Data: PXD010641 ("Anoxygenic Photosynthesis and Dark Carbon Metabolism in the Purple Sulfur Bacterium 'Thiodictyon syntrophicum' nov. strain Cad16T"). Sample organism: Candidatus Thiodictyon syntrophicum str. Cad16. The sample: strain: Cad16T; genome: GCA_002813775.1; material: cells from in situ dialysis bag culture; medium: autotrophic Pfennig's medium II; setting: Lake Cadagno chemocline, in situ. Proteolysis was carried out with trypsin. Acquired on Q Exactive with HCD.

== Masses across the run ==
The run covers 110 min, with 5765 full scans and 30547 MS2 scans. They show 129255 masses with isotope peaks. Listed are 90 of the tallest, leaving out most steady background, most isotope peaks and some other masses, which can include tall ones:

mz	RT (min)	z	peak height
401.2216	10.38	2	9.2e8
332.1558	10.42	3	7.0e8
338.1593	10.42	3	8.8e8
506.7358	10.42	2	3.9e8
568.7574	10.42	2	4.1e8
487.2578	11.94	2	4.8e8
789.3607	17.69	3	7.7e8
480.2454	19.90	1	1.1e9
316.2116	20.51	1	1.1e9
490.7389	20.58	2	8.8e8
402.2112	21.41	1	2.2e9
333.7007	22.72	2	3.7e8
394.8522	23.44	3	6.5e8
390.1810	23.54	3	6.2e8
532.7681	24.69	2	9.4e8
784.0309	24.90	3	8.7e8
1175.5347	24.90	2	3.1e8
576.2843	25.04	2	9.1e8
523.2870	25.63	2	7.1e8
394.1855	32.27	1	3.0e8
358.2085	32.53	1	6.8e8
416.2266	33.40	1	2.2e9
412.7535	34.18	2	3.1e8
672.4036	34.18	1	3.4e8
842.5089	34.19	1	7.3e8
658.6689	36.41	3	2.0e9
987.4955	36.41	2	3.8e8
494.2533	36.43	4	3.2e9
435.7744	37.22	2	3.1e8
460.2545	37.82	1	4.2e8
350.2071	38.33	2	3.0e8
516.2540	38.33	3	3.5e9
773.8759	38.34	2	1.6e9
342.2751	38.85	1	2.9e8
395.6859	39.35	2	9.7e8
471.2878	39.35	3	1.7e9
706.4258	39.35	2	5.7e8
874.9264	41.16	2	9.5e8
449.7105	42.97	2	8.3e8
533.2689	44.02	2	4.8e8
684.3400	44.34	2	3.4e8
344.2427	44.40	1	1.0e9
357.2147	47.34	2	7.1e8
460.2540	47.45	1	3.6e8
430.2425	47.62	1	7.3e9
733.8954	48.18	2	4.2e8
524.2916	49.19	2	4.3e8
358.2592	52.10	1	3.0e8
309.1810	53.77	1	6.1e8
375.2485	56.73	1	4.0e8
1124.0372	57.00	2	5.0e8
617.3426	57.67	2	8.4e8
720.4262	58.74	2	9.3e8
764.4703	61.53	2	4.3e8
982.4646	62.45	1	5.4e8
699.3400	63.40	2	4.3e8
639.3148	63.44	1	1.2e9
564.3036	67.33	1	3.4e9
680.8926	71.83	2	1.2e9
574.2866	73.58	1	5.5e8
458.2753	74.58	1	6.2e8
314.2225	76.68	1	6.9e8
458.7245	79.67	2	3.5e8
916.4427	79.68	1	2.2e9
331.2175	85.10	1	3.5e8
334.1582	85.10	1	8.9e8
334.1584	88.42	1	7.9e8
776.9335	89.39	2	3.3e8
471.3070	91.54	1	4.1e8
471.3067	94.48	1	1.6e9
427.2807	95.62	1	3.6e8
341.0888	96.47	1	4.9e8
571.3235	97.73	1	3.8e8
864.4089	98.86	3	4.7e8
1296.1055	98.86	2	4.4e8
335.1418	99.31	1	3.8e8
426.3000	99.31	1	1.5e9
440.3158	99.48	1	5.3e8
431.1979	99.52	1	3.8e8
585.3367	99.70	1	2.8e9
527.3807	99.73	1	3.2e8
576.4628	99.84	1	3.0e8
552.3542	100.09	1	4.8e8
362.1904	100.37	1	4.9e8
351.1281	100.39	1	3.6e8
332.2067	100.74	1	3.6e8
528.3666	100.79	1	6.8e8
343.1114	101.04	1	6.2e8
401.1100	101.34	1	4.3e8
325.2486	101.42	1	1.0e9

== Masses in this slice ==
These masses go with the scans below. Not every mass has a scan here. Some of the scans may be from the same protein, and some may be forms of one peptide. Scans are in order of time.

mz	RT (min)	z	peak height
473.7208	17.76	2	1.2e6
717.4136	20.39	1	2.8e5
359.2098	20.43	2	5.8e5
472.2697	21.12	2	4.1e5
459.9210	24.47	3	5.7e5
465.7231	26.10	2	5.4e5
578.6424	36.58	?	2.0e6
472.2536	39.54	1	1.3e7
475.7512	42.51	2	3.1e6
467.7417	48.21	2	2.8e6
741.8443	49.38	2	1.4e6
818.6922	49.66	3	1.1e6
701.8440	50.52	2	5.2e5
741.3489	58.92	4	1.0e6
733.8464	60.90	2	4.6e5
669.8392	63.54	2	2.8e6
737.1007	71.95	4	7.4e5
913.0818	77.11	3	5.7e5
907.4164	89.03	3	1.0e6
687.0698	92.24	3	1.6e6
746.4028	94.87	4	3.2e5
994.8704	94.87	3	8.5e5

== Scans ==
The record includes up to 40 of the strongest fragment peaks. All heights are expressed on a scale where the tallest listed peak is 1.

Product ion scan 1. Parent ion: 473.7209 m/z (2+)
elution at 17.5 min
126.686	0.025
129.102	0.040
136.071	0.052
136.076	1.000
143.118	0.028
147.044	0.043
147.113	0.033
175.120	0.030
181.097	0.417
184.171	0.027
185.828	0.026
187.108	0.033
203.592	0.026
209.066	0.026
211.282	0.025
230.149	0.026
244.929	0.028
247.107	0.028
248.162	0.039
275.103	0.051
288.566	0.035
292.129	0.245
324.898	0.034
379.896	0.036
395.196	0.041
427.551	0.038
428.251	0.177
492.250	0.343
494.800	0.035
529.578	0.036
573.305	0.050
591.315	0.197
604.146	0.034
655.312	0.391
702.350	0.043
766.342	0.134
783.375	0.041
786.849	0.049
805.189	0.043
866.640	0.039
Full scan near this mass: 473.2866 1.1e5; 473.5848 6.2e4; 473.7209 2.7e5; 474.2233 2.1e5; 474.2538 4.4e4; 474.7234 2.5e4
Top candidate: YQYPM[Oxidation]TK
Confidence: near certain, 99%
Protein: Uncharacterized protein (THSYN_00350, A0A2K8U1W5, Candidatus Thiodictyon)
Labelled peaks:
* 147.113 = y1
* 248.162 = y2
* 395.196 = y3
* 492.250 = y4
* 655.312 = y5
* 783.375 = y6
* 292.129 = b2
* 129.102 = y1-H2O
* 230.149 = y2-H2O
* 428.251 = y4-CH4SO
* 591.315 = y5-CH4SO
* 766.342 = y6-NH3
* 275.103 = b2-NH3
* 136.076 = immonium Y

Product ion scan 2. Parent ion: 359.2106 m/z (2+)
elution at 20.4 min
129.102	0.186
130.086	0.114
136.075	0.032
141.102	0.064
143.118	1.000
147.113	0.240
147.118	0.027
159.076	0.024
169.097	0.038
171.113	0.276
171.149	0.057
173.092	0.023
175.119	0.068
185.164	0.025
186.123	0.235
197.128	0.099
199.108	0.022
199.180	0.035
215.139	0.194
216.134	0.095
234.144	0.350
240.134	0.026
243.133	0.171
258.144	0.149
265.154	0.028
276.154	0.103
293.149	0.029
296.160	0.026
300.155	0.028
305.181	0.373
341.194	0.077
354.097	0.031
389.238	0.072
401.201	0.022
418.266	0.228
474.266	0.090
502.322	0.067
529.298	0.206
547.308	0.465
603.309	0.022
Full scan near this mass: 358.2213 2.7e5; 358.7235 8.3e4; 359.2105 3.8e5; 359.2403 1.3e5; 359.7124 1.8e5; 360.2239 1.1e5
Top candidate: GLEIASK
Confidence: near certain, 99%
Protein: PTS sugar transporter subunit IIA (THSYN_02025, A0A2K8U2V2, Candidatus Thiodictyon)
Labelled peaks:
* 147.113 = y1
* 234.144 = y2
* 305.181 = y3
* 418.266 = y4
* 547.308 = y5
* 171.113 = b2
* 300.155 = b3
* 129.102 = y1-H2O
* 130.086 = y1-NH3
* 216.134 = y2-H2O
* 529.298 = y5-H2O
* 265.154 = y5-H2O 2+
* 143.118 = a2
* 159.076 = int(AS)
* 215.139 = int(LE-CO)
* 243.133 = int(LE)
* 401.201 = int(EIAS)

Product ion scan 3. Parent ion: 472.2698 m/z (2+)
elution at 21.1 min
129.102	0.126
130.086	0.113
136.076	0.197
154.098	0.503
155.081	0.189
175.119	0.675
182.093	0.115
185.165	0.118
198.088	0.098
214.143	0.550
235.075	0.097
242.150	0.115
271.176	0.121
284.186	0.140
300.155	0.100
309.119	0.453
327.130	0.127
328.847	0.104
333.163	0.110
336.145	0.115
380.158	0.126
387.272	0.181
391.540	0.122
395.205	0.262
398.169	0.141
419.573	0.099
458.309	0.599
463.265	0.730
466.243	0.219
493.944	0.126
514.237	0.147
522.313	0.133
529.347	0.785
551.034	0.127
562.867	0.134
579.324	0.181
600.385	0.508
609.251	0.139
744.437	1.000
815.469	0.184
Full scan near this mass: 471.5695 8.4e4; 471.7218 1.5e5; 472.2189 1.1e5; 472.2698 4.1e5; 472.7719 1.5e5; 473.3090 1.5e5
Top candidate: QAGSAAAVLR
Confidence: near certain, 99%
Protein: PTS sugar transporter subunit IIA (THSYN_02025, A0A2K8U2V2, Candidatus Thiodictyon)
Labelled peaks:
* 175.119 = y1
* 387.272 = y3
* 458.309 = y4
* 529.347 = y5
* 600.385 = y6
* 744.437 = y8
* 815.469 = y9
* 271.176 = y2-NH3
* 182.093 = b2-H2O
* 327.130 = b4-NH3
* 398.169 = b5-NH3
* 463.265 = p-H2O 2+
* 242.150 = int(AAV)

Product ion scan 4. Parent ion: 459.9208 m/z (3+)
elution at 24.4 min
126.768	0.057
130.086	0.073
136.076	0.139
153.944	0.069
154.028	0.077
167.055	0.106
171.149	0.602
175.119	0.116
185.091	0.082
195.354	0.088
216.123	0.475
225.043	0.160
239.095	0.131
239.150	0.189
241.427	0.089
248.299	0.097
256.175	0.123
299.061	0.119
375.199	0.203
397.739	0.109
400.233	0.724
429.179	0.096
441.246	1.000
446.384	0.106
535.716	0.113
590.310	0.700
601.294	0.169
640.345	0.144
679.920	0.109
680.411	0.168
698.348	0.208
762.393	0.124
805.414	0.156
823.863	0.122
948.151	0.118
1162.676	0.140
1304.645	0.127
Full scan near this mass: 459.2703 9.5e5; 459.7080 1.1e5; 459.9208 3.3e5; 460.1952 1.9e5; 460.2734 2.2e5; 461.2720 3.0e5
Top candidate: VVVRPEPPEERA
Confidence: very likely, 85%
Lower-ranked matches: other - long shot, 15%
Protein: STAS domain-containing protein (THSYN_16925, A0A2K8UH05, Candidatus Thiodictyon)
Labelled peaks:
* 375.199 = y3
* 601.294 = y5
* 698.348 = y6
* 590.310 = y10 2+
* 680.411 = b6
* 171.149 = a2

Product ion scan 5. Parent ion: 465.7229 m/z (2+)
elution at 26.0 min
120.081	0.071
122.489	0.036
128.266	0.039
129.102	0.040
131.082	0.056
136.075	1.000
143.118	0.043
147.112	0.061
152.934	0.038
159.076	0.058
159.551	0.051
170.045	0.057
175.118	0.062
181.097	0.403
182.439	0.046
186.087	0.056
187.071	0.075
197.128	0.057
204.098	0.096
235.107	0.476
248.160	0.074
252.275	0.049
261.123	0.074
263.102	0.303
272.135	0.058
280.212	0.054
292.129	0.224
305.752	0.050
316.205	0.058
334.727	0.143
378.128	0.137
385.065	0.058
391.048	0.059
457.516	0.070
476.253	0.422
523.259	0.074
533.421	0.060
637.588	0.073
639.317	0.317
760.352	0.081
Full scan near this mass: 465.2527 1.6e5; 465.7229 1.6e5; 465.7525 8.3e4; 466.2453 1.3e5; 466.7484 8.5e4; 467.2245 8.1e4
Against scan 1, the neutral mass is about 16.00 Da lighter. Shared peaks include that scan's b2, y1 and y2. Moved by the same mass: scan 1's y4 to 476.253, y5 to 639.317.
Top candidate: YQYPMTK
Confidence: very likely, 95%
Protein: Uncharacterized protein (THSYN_00350, A0A2K8U1W5, Candidatus Thiodictyon)
Labelled peaks:
* 147.112 = y1
* 248.160 = y2
* 476.253 = y4
* 639.317 = y5
* 292.129 = b2
* 129.102 = y1-H2O
* 136.075 = immonium Y

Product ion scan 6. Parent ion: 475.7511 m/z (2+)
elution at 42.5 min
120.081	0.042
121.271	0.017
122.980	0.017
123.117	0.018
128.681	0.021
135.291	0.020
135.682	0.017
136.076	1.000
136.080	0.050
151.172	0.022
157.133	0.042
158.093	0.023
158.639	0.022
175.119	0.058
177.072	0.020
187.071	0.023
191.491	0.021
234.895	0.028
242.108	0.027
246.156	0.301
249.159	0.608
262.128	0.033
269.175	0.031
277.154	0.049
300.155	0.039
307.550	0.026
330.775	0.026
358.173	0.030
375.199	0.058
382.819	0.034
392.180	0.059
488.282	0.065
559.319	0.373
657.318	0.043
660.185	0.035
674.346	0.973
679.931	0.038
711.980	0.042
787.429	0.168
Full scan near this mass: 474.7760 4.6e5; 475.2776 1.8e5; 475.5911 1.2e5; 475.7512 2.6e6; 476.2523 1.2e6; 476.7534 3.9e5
Top candidate: YLDALEAR
Confidence: near certain, 99%
Protein: Thioredoxin reductase (THSYN_25980, A0A2K8UEN8, Candidatus Thiodictyon)
Labelled peaks:
* 175.119 = y1
* 246.156 = y2
* 375.199 = y3
* 488.282 = y4
* 559.319 = y5
* 674.346 = y6
* 787.429 = y7
* 277.154 = b2
* 392.180 = b3
* 158.093 = y1-NH3
* 358.173 = y3-NH3
* 657.318 = y6-NH3
* 249.159 = a2
* 187.071 = int(DA)
* 300.155 = int(LDA)
* 136.076 = immonium Y

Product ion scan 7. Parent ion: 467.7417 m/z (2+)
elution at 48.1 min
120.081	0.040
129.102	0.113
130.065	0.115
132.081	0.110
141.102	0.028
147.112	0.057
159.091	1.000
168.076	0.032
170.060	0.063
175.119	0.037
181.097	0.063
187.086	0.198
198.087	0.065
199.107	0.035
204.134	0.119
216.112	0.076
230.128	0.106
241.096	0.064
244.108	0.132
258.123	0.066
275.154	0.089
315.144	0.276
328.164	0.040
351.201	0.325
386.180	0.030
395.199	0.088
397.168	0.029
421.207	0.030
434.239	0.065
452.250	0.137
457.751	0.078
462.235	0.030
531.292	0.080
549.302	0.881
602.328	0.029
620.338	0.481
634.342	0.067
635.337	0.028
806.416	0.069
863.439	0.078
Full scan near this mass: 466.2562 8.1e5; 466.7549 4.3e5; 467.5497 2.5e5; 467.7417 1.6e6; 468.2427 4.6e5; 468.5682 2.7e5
Top candidate: AGWAPTFGK
Confidence: near certain, 99%
Protein: Uncharacterized protein (THSYN_00350, A0A2K8U1W5, Candidatus Thiodictyon)
Labelled peaks:
* 147.112 = y1
* 204.134 = y2
* 351.201 = y3
* 452.250 = y4
* 549.302 = y5
* 275.154 = y5 2+
* 620.338 = y6
* 806.416 = y7
* 863.439 = y8
* 315.144 = b3
* 386.180 = b4
* 129.102 = y1-H2O
* 434.239 = y4-H2O
* 531.292 = y5-H2O
* 602.328 = y6-H2O
* 395.199 = y7-NH3 2+
* 181.097 = int(PT-H2O)
* 199.107 = int(PT)
* 216.112 = int(GW-CO)
* 230.128 = int(WA-CO)
* 244.108 = int(GW)
* 258.123 = int(WA)
* 120.081 = immonium F
* 159.091 = immonium W

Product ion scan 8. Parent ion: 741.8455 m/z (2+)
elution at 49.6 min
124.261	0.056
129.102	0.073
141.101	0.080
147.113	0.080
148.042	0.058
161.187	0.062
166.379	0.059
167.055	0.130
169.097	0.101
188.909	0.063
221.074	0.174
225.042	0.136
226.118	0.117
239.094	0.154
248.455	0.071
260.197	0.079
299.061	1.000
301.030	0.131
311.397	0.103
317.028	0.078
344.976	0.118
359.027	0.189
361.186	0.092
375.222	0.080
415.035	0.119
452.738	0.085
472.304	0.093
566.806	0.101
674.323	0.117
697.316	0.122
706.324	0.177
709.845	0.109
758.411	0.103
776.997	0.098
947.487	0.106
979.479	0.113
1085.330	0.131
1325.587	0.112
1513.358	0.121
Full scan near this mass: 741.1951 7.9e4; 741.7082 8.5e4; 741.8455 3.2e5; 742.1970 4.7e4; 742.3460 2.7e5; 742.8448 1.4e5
Top candidate: APGYDGASM[Oxidation]ELDLK
Confidence: near certain, 99%
Protein: Uncharacterized protein (THSYN_00350, A0A2K8U1W5, Candidatus Thiodictyon)
Labelled peaks:
* 147.113 = y1
* 260.197 = y2
* 375.222 = y3
* 979.479 = y9
* 706.324 = y13 2+
* 169.097 = b2
* 226.118 = b3
* 129.102 = y1-H2O
* 674.323 = y13-CH4SO 2+
* 697.316 = y13-H2O 2+
* 141.101 = a2
* 709.845 = p-CH4SO 2+

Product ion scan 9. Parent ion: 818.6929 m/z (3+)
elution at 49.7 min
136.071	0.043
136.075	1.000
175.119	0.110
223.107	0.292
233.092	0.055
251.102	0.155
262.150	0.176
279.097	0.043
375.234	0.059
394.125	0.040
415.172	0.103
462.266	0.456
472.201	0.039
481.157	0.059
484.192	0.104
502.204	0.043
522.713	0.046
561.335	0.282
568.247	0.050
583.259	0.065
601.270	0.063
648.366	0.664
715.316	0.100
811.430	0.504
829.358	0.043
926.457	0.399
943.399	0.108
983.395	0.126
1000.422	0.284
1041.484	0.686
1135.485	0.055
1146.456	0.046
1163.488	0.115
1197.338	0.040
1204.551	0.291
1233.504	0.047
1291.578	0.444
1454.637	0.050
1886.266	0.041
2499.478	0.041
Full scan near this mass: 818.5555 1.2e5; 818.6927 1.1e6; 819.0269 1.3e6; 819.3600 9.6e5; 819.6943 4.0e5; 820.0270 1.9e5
Top candidate: YNHSVNNGGGYSYDDYSVSLSR
Confidence: near certain, 99%
Protein: Uncharacterized protein (THSYN_00350, A0A2K8U1W5, Candidatus Thiodictyon)
Labelled peaks:
* 175.119 = y1
* 262.150 = y2
* 375.234 = y3
* 462.266 = y4
* 561.335 = y5
* 648.366 = y6
* 811.430 = y7
* 926.457 = y8
* 1041.484 = y9
* 1204.551 = y10
* 1291.578 = y11
* 1454.637 = y12
* 415.172 = b3
* 502.204 = b4
* 601.270 = b5
* 715.316 = b6
* 829.358 = b7
* 943.399 = b9
* 472.201 = b9 2+
* 1000.422 = b10
* 1163.488 = b11
* 484.192 = b4-H2O
* 583.259 = b5-H2O
* 983.395 = b10-NH3
* 1146.456 = b11-NH3
* 1135.485 = a11
* 223.107 = int(YS-CO)
* 233.092 = int(YS-H2O)
* 251.102 = int(YS)
* 279.097 = int(YD)
* 394.125 = int(YDD)
* 481.157 = int(SYDD)
* 136.075 = immonium Y

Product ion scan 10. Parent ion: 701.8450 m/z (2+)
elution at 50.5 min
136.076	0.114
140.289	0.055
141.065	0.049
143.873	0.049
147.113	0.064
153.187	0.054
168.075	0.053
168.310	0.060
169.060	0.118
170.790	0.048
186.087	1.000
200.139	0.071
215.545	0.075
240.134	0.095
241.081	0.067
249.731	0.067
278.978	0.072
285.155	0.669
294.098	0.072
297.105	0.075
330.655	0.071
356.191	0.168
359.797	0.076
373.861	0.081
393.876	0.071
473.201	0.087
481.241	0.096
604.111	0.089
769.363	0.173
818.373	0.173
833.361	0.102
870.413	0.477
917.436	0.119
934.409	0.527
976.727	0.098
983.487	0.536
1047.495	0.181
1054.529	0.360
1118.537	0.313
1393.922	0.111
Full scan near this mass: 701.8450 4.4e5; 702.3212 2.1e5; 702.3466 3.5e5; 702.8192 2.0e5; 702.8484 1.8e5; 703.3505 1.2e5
Top candidate: ANVALTSNYM[Oxidation]FR
Confidence: very likely, 90%
Protein: Uncharacterized protein (THSYN_00350, A0A2K8U1W5, Candidatus Thiodictyon)
Labelled peaks:
* 833.361 = y6
* 934.409 = y7
* 1047.495 = y8
* 1118.537 = y9
* 186.087 = b2
* 285.155 = b3
* 356.191 = b4
* 769.363 = y6-CH4SO
* 870.413 = y7-CH4SO
* 983.487 = y8-CH4SO
* 1054.529 = y9-CH4SO
* 168.075 = b2-H2O
* 169.060 = b2-NH3
* 917.436 = b9-NH3
* 136.076 = immonium Y

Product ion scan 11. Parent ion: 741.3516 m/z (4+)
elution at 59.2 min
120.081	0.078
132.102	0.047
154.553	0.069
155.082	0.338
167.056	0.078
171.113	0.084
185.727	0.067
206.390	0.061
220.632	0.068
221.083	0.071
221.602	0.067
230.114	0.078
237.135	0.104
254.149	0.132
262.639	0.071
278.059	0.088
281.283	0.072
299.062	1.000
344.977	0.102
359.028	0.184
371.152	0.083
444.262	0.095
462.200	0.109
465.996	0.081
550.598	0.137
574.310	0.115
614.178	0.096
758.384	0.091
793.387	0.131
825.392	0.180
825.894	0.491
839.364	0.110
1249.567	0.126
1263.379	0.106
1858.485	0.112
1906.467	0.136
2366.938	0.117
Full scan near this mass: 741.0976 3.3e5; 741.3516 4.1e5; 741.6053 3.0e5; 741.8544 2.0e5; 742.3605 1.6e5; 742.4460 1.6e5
Top candidate: VHSGTDGNATATSIPGVFAAGDVM[Oxidation]DHVYR isolated at M+1
Confidence: toss-up, 60%
Lower-ranked matches: other - toss-up, 40%
Protein: Thioredoxin reductase (THSYN_25980, A0A2K8UEN8, Candidatus Thiodictyon), if the peptide is right
Labelled peaks:
* 574.310 = y4
* 1249.567 = y11
* 825.392 = y15 2+
* 550.598 = y15 3+
* 237.135 = b2
* 839.364 = b9
* 793.387 = y15-CH4SO 2+
* 462.200 = b10-NH3 2+
* 120.081 = immonium F
* 825.894 = y15 2+ 13C

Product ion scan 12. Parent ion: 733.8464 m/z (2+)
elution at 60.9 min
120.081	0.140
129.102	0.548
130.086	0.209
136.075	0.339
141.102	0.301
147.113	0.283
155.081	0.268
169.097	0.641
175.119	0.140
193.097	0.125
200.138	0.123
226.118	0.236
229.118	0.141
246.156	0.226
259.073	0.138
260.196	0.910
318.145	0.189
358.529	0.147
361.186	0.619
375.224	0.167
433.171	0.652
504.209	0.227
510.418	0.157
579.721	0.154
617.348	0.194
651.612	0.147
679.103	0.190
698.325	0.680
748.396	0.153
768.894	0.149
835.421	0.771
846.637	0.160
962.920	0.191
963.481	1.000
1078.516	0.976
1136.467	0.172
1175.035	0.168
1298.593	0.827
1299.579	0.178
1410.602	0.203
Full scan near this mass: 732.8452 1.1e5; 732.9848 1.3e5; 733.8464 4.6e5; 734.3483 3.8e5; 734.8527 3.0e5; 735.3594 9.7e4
Compared with scan 8, the neutral mass is about 16.00 Da lighter. The peaks in common include scan 8's b2, b3, y1, y2 and y3. Moved by the same mass, divided by the ion's charge: that scan's y9 to 963.481, y13 2+ to 698.325.
Top candidate: APGYDGASMELDLK
Confidence: near certain, 99%
Protein: Uncharacterized protein (THSYN_00350, A0A2K8U1W5, Candidatus Thiodictyon)
Labelled peaks:
* 147.113 = y1
* 260.196 = y2
* 375.224 = y3
* 617.348 = y5
* 748.396 = y6
* 835.421 = y7
* 963.481 = y9
* 1078.516 = y10
* 1298.593 = y12
* 698.325 = y13 2+
* 169.097 = b2
* 226.118 = b3
* 504.209 = b5
* 129.102 = y1-H2O
* 130.086 = y1-NH3
* 141.102 = a2
* 155.081 = int(PG)
* 229.118 = int(LD)
* 318.145 = int(PGY)
* 433.171 = int(PGYD)
* 136.075 = immonium Y

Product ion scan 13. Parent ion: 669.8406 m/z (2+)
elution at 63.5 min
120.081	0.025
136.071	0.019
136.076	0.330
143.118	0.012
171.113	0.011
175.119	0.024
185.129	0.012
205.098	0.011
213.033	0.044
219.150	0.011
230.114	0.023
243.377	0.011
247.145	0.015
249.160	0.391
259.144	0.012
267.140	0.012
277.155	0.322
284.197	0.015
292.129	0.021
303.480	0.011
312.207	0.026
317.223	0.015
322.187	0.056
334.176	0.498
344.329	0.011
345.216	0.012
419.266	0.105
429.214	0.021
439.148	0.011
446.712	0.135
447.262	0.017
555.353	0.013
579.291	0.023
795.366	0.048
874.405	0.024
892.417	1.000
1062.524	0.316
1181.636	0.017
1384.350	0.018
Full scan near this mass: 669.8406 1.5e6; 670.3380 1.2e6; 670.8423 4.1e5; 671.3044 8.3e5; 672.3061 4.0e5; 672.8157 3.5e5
Top candidate: YLGLPSEQEFR
Confidence: near certain, 99%
Protein: Thioredoxin reductase (THSYN_25980, A0A2K8UEN8, Candidatus Thiodictyon)
Labelled peaks:
* 175.119 = y1
* 322.187 = y2
* 579.291 = y4
* 795.366 = y6
* 892.417 = y7
* 446.712 = y7 2+
* 1062.524 = y9
* 277.155 = b2
* 334.176 = b3
* 447.262 = b4
* 874.405 = y7-H2O
* 259.144 = b2-H2O
* 249.160 = a2
* 419.266 = a4
* 143.118 = int(LG-CO)
* 171.113 = int(LG)
* 284.197 = int(LGL)
* 120.081 = immonium F
* 136.076 = immonium Y

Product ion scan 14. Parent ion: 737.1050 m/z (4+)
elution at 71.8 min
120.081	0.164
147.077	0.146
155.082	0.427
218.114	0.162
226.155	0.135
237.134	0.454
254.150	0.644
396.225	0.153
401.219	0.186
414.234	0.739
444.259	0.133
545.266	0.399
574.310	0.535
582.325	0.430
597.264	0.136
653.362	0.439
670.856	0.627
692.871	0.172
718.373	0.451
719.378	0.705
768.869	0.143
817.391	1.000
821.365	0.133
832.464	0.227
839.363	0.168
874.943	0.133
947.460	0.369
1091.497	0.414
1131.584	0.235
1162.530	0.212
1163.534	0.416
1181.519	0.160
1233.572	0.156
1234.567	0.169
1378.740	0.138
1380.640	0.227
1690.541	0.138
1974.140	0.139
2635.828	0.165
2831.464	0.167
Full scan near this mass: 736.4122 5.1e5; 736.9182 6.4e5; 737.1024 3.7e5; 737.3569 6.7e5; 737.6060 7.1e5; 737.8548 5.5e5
Top candidate: VHSGTDGNATATSIPGVFAAGDVMDHVYR
Confidence: very likely, 90%
Protein: Thioredoxin reductase (THSYN_25980, A0A2K8UEN8, Candidatus Thiodictyon)
Labelled peaks:
* 574.310 = y4
* 1091.497 = y9
* 1162.530 = y10
* 1233.572 = y11
* 1380.640 = y12
* 768.869 = y14 2+
* 817.391 = y15 2+
* 545.266 = y15 3+
* 237.134 = b2
* 597.264 = b6
* 839.363 = b9
* 1181.519 = b13-H2O
* 947.460 = b21-H2O 2+
* 254.150 = int(PGV)
* 401.219 = int(PGVF)
* 120.081 = immonium F
* 1234.567 = y11 13C

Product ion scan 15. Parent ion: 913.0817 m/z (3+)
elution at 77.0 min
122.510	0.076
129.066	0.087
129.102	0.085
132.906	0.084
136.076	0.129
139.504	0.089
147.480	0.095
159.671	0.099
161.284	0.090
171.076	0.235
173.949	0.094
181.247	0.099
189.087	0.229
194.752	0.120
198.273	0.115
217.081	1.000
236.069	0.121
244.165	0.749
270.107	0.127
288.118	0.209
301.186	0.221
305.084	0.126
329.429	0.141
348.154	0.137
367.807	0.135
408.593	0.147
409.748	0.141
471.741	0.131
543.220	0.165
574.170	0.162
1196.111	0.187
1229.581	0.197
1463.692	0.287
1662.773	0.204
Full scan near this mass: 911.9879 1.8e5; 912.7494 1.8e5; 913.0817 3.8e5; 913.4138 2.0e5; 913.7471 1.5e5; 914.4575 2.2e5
Top candidate: TDANNTNEYHLGLGYDVM[Oxidation]GYFTPK isolated at M+1
Confidence: toss-up, 60%
Lower-ranked matches: other - toss-up, 40%
Protein: Uncharacterized protein (THSYN_00350, A0A2K8U1W5, Candidatus Thiodictyon), if the peptide is right
Labelled peaks:
* 244.165 = y2
* 1463.692 = y13
* 217.081 = b2
* 288.118 = b3
* 129.102 = y1-H2O
* 1229.581 = y11-CH4SO
* 270.107 = b3-H2O
* 189.087 = a2
* 136.076 = immonium Y

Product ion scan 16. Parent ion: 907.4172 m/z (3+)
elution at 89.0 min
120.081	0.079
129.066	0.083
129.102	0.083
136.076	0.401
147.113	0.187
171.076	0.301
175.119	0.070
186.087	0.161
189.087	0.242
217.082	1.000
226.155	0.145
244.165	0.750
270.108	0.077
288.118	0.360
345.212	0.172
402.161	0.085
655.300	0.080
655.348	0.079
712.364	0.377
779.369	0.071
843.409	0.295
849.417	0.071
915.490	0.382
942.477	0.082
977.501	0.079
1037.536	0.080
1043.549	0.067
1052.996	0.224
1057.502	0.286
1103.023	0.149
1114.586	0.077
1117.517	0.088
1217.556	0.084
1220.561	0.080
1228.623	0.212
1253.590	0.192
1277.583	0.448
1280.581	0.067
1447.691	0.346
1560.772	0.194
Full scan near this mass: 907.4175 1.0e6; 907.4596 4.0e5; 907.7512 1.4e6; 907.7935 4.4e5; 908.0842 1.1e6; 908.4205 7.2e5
Top candidate: TDANNTNEYHLGLGYDVMGYFTPK
Confidence: near certain, 99%
Protein: Uncharacterized protein (THSYN_00350, A0A2K8U1W5, Candidatus Thiodictyon)
Labelled peaks:
* 147.113 = y1
* 244.165 = y2
* 345.212 = y3
* 655.348 = y5
* 712.364 = y6
* 843.409 = y7
* 942.477 = y8
* 1057.502 = y9
* 1220.561 = y10
* 1277.583 = y11
* 1447.691 = y13
* 1560.772 = y14
* 849.417 = y15 2+
* 1103.023 = y19 2+
* 217.082 = b2
* 288.118 = b3
* 402.161 = b4
* 129.102 = y1-H2O
* 226.155 = y2-H2O
* 270.108 = b3-H2O
* 189.087 = a2
* 186.087 = int(AN)
* 120.081 = immonium F
* 136.076 = immonium Y

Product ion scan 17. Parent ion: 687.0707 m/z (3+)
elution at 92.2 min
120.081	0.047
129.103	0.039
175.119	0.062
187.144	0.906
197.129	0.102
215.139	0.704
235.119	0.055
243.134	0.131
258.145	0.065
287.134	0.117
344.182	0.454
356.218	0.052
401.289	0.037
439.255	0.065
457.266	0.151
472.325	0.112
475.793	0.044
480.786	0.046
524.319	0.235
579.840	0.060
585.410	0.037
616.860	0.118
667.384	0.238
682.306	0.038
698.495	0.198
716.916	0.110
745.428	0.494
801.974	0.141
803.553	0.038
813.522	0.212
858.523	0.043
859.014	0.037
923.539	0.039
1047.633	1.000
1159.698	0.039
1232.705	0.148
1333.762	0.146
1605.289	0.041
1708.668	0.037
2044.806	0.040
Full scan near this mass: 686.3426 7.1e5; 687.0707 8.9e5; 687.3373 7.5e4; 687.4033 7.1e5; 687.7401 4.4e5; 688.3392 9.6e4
Top candidate: TLELIGVTGQPHDLLALLR
Confidence: near certain, 99%
Protein: STAS domain-containing protein (THSYN_16925, A0A2K8UH05, Candidatus Thiodictyon)
Labelled peaks:
* 175.119 = y1
* 401.289 = y3
* 472.325 = y4
* 585.410 = y5
* 698.495 = y6
* 813.522 = y7
* 475.793 = y8 2+
* 1047.633 = y9
* 524.319 = y9 2+
* 1232.705 = y11
* 616.860 = y11 2+
* 1333.762 = y12
* 667.384 = y12 2+
* 716.916 = y13 2+
* 745.428 = y14 2+
* 801.974 = y15 2+
* 215.139 = b2
* 344.182 = b3
* 457.266 = b4
* 579.840 = y10-NH3 2+
* 197.129 = b2-H2O
* 439.255 = b4-H2O
* 187.144 = a2
* 235.119 = int(PH)
* 243.134 = int(LE)
* 258.145 = int(GVT)
* 287.134 = int(TGQ)
* 356.218 = int(LEL)

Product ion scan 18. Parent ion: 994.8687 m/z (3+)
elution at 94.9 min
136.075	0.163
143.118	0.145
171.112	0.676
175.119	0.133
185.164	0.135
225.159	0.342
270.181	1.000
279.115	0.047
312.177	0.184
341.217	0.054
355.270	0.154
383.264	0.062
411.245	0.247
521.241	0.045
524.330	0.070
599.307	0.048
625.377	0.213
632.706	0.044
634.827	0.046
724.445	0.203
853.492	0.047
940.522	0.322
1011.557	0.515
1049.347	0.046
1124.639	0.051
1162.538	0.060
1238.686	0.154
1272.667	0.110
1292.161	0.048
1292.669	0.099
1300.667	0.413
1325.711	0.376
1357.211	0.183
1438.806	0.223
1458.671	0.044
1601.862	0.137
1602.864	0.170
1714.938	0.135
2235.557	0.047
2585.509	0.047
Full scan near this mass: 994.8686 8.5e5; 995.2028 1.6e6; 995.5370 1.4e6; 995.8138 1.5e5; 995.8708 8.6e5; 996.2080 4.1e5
Top candidate: VAVIGGGNTAVEEALYLSNIASEVTLVHR
Confidence: near certain, 99%
Protein: Thioredoxin reductase (THSYN_25980, A0A2K8UEN8, Candidatus Thiodictyon)
Labelled peaks:
* 175.119 = y1
* 312.177 = y2
* 411.245 = y3
* 524.330 = y4
* 625.377 = y5
* 724.445 = y6
* 853.492 = y7
* 940.522 = y8
* 1011.557 = y9
* 1124.639 = y10
* 1238.686 = y11
* 1325.711 = y12
* 1438.806 = y13
* 1601.862 = y14
* 1714.938 = y15
* 1300.667 = y25 2+
* 1357.211 = y26 2+
* 171.112 = b2
* 270.181 = b3
* 383.264 = b4
* 1292.161 = y25-NH3 2+
* 143.118 = a2
* 355.270 = a4
* 341.217 = int(AVIG)
* 136.075 = immonium Y
* 1292.669 = y25-NH3 2+ 13C
* 1602.864 = y14 13C

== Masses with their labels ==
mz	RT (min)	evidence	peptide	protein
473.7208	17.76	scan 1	YQYPM[Oxidation]TK	Uncharacterized protein (A0A2K8U1W5)
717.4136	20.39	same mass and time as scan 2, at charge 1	GLEIASK	PTS sugar transporter subunit IIA (A0A2K8U2V2)
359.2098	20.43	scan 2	GLEIASK	PTS sugar transporter subunit IIA (A0A2K8U2V2)
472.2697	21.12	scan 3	QAGSAAAVLR	PTS sugar transporter subunit IIA (A0A2K8U2V2)
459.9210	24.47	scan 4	VVVRPEPPEERA	STAS domain-containing protein (A0A2K8UH05)
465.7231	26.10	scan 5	YQYPMTK	Uncharacterized protein (A0A2K8U1W5)
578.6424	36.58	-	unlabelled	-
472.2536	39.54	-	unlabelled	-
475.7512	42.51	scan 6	YLDALEAR	Thioredoxin reductase (A0A2K8UEN8)
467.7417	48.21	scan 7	AGWAPTFGK	Uncharacterized protein (A0A2K8U1W5)
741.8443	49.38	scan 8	APGYDGASM[Oxidation]ELDLK	Uncharacterized protein (A0A2K8U1W5)
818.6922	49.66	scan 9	YNHSVNNGGGYSYDDYSVSLSR	Uncharacterized protein (A0A2K8U1W5)
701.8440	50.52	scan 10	ANVALTSNYM[Oxidation]FR	Uncharacterized protein (A0A2K8U1W5)
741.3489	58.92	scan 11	VHSGTDGNATATSIPGVFAAGDVM[Oxidation]DHVYR isolated at M+1 (uncertain)	Thioredoxin reductase (A0A2K8UEN8), if the peptide is right
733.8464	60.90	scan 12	APGYDGASMELDLK	Uncharacterized protein (A0A2K8U1W5)
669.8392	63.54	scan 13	YLGLPSEQEFR	Thioredoxin reductase (A0A2K8UEN8)
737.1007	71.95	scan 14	VHSGTDGNATATSIPGVFAAGDVMDHVYR	Thioredoxin reductase (A0A2K8UEN8)
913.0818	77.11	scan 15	TDANNTNEYHLGLGYDVM[Oxidation]GYFTPK isolated at M+1 (uncertain)	Uncharacterized protein (A0A2K8U1W5), if the peptide is right
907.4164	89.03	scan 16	TDANNTNEYHLGLGYDVMGYFTPK	Uncharacterized protein (A0A2K8U1W5)
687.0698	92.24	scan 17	TLELIGVTGQPHDLLALLR	STAS domain-containing protein (A0A2K8UH05)
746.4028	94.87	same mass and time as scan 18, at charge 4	VAVIGGGNTAVEEALYLSNIASEVTLVHR	Thioredoxin reductase (A0A2K8UEN8)
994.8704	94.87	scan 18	VAVIGGGNTAVEEALYLSNIASEVTLVHR	Thioredoxin reductase (A0A2K8UEN8)

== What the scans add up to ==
- Scans 1, 5, 7, 8, 9, 10, 12 and 16: 6 peptides of Uncharacterized protein (THSYN_00350, A0A2K8U1W5, Candidatus Thiodictyon). These scans cover residues 38-49, 116-138, 148-178 and 219-240 of its 279 residues. Scan 15 may belong here too.
- Scans 2 and 3: 2 peptides of PTS sugar transporter subunit IIA (THSYN_02025, A0A2K8U2V2, Candidatus Thiodictyon). These scans cover residues 15-21 and 135-144 of its 149 residues.
- Scans 4 and 17: 2 peptides of STAS domain-containing protein (THSYN_16925, A0A2K8UH05, Candidatus Thiodictyon). These scans cover residues 73-91 and 102-113 of its 113 residues.
- Scans 6, 13, 14 and 18: 4 peptides of Thioredoxin reductase (THSYN_25980, A0A2K8UEN8, Candidatus Thiodictyon). These scans cover residues 119-129, 149-177, 265-293 and 312-319 of its 321 residues. Scan 11 may belong here too.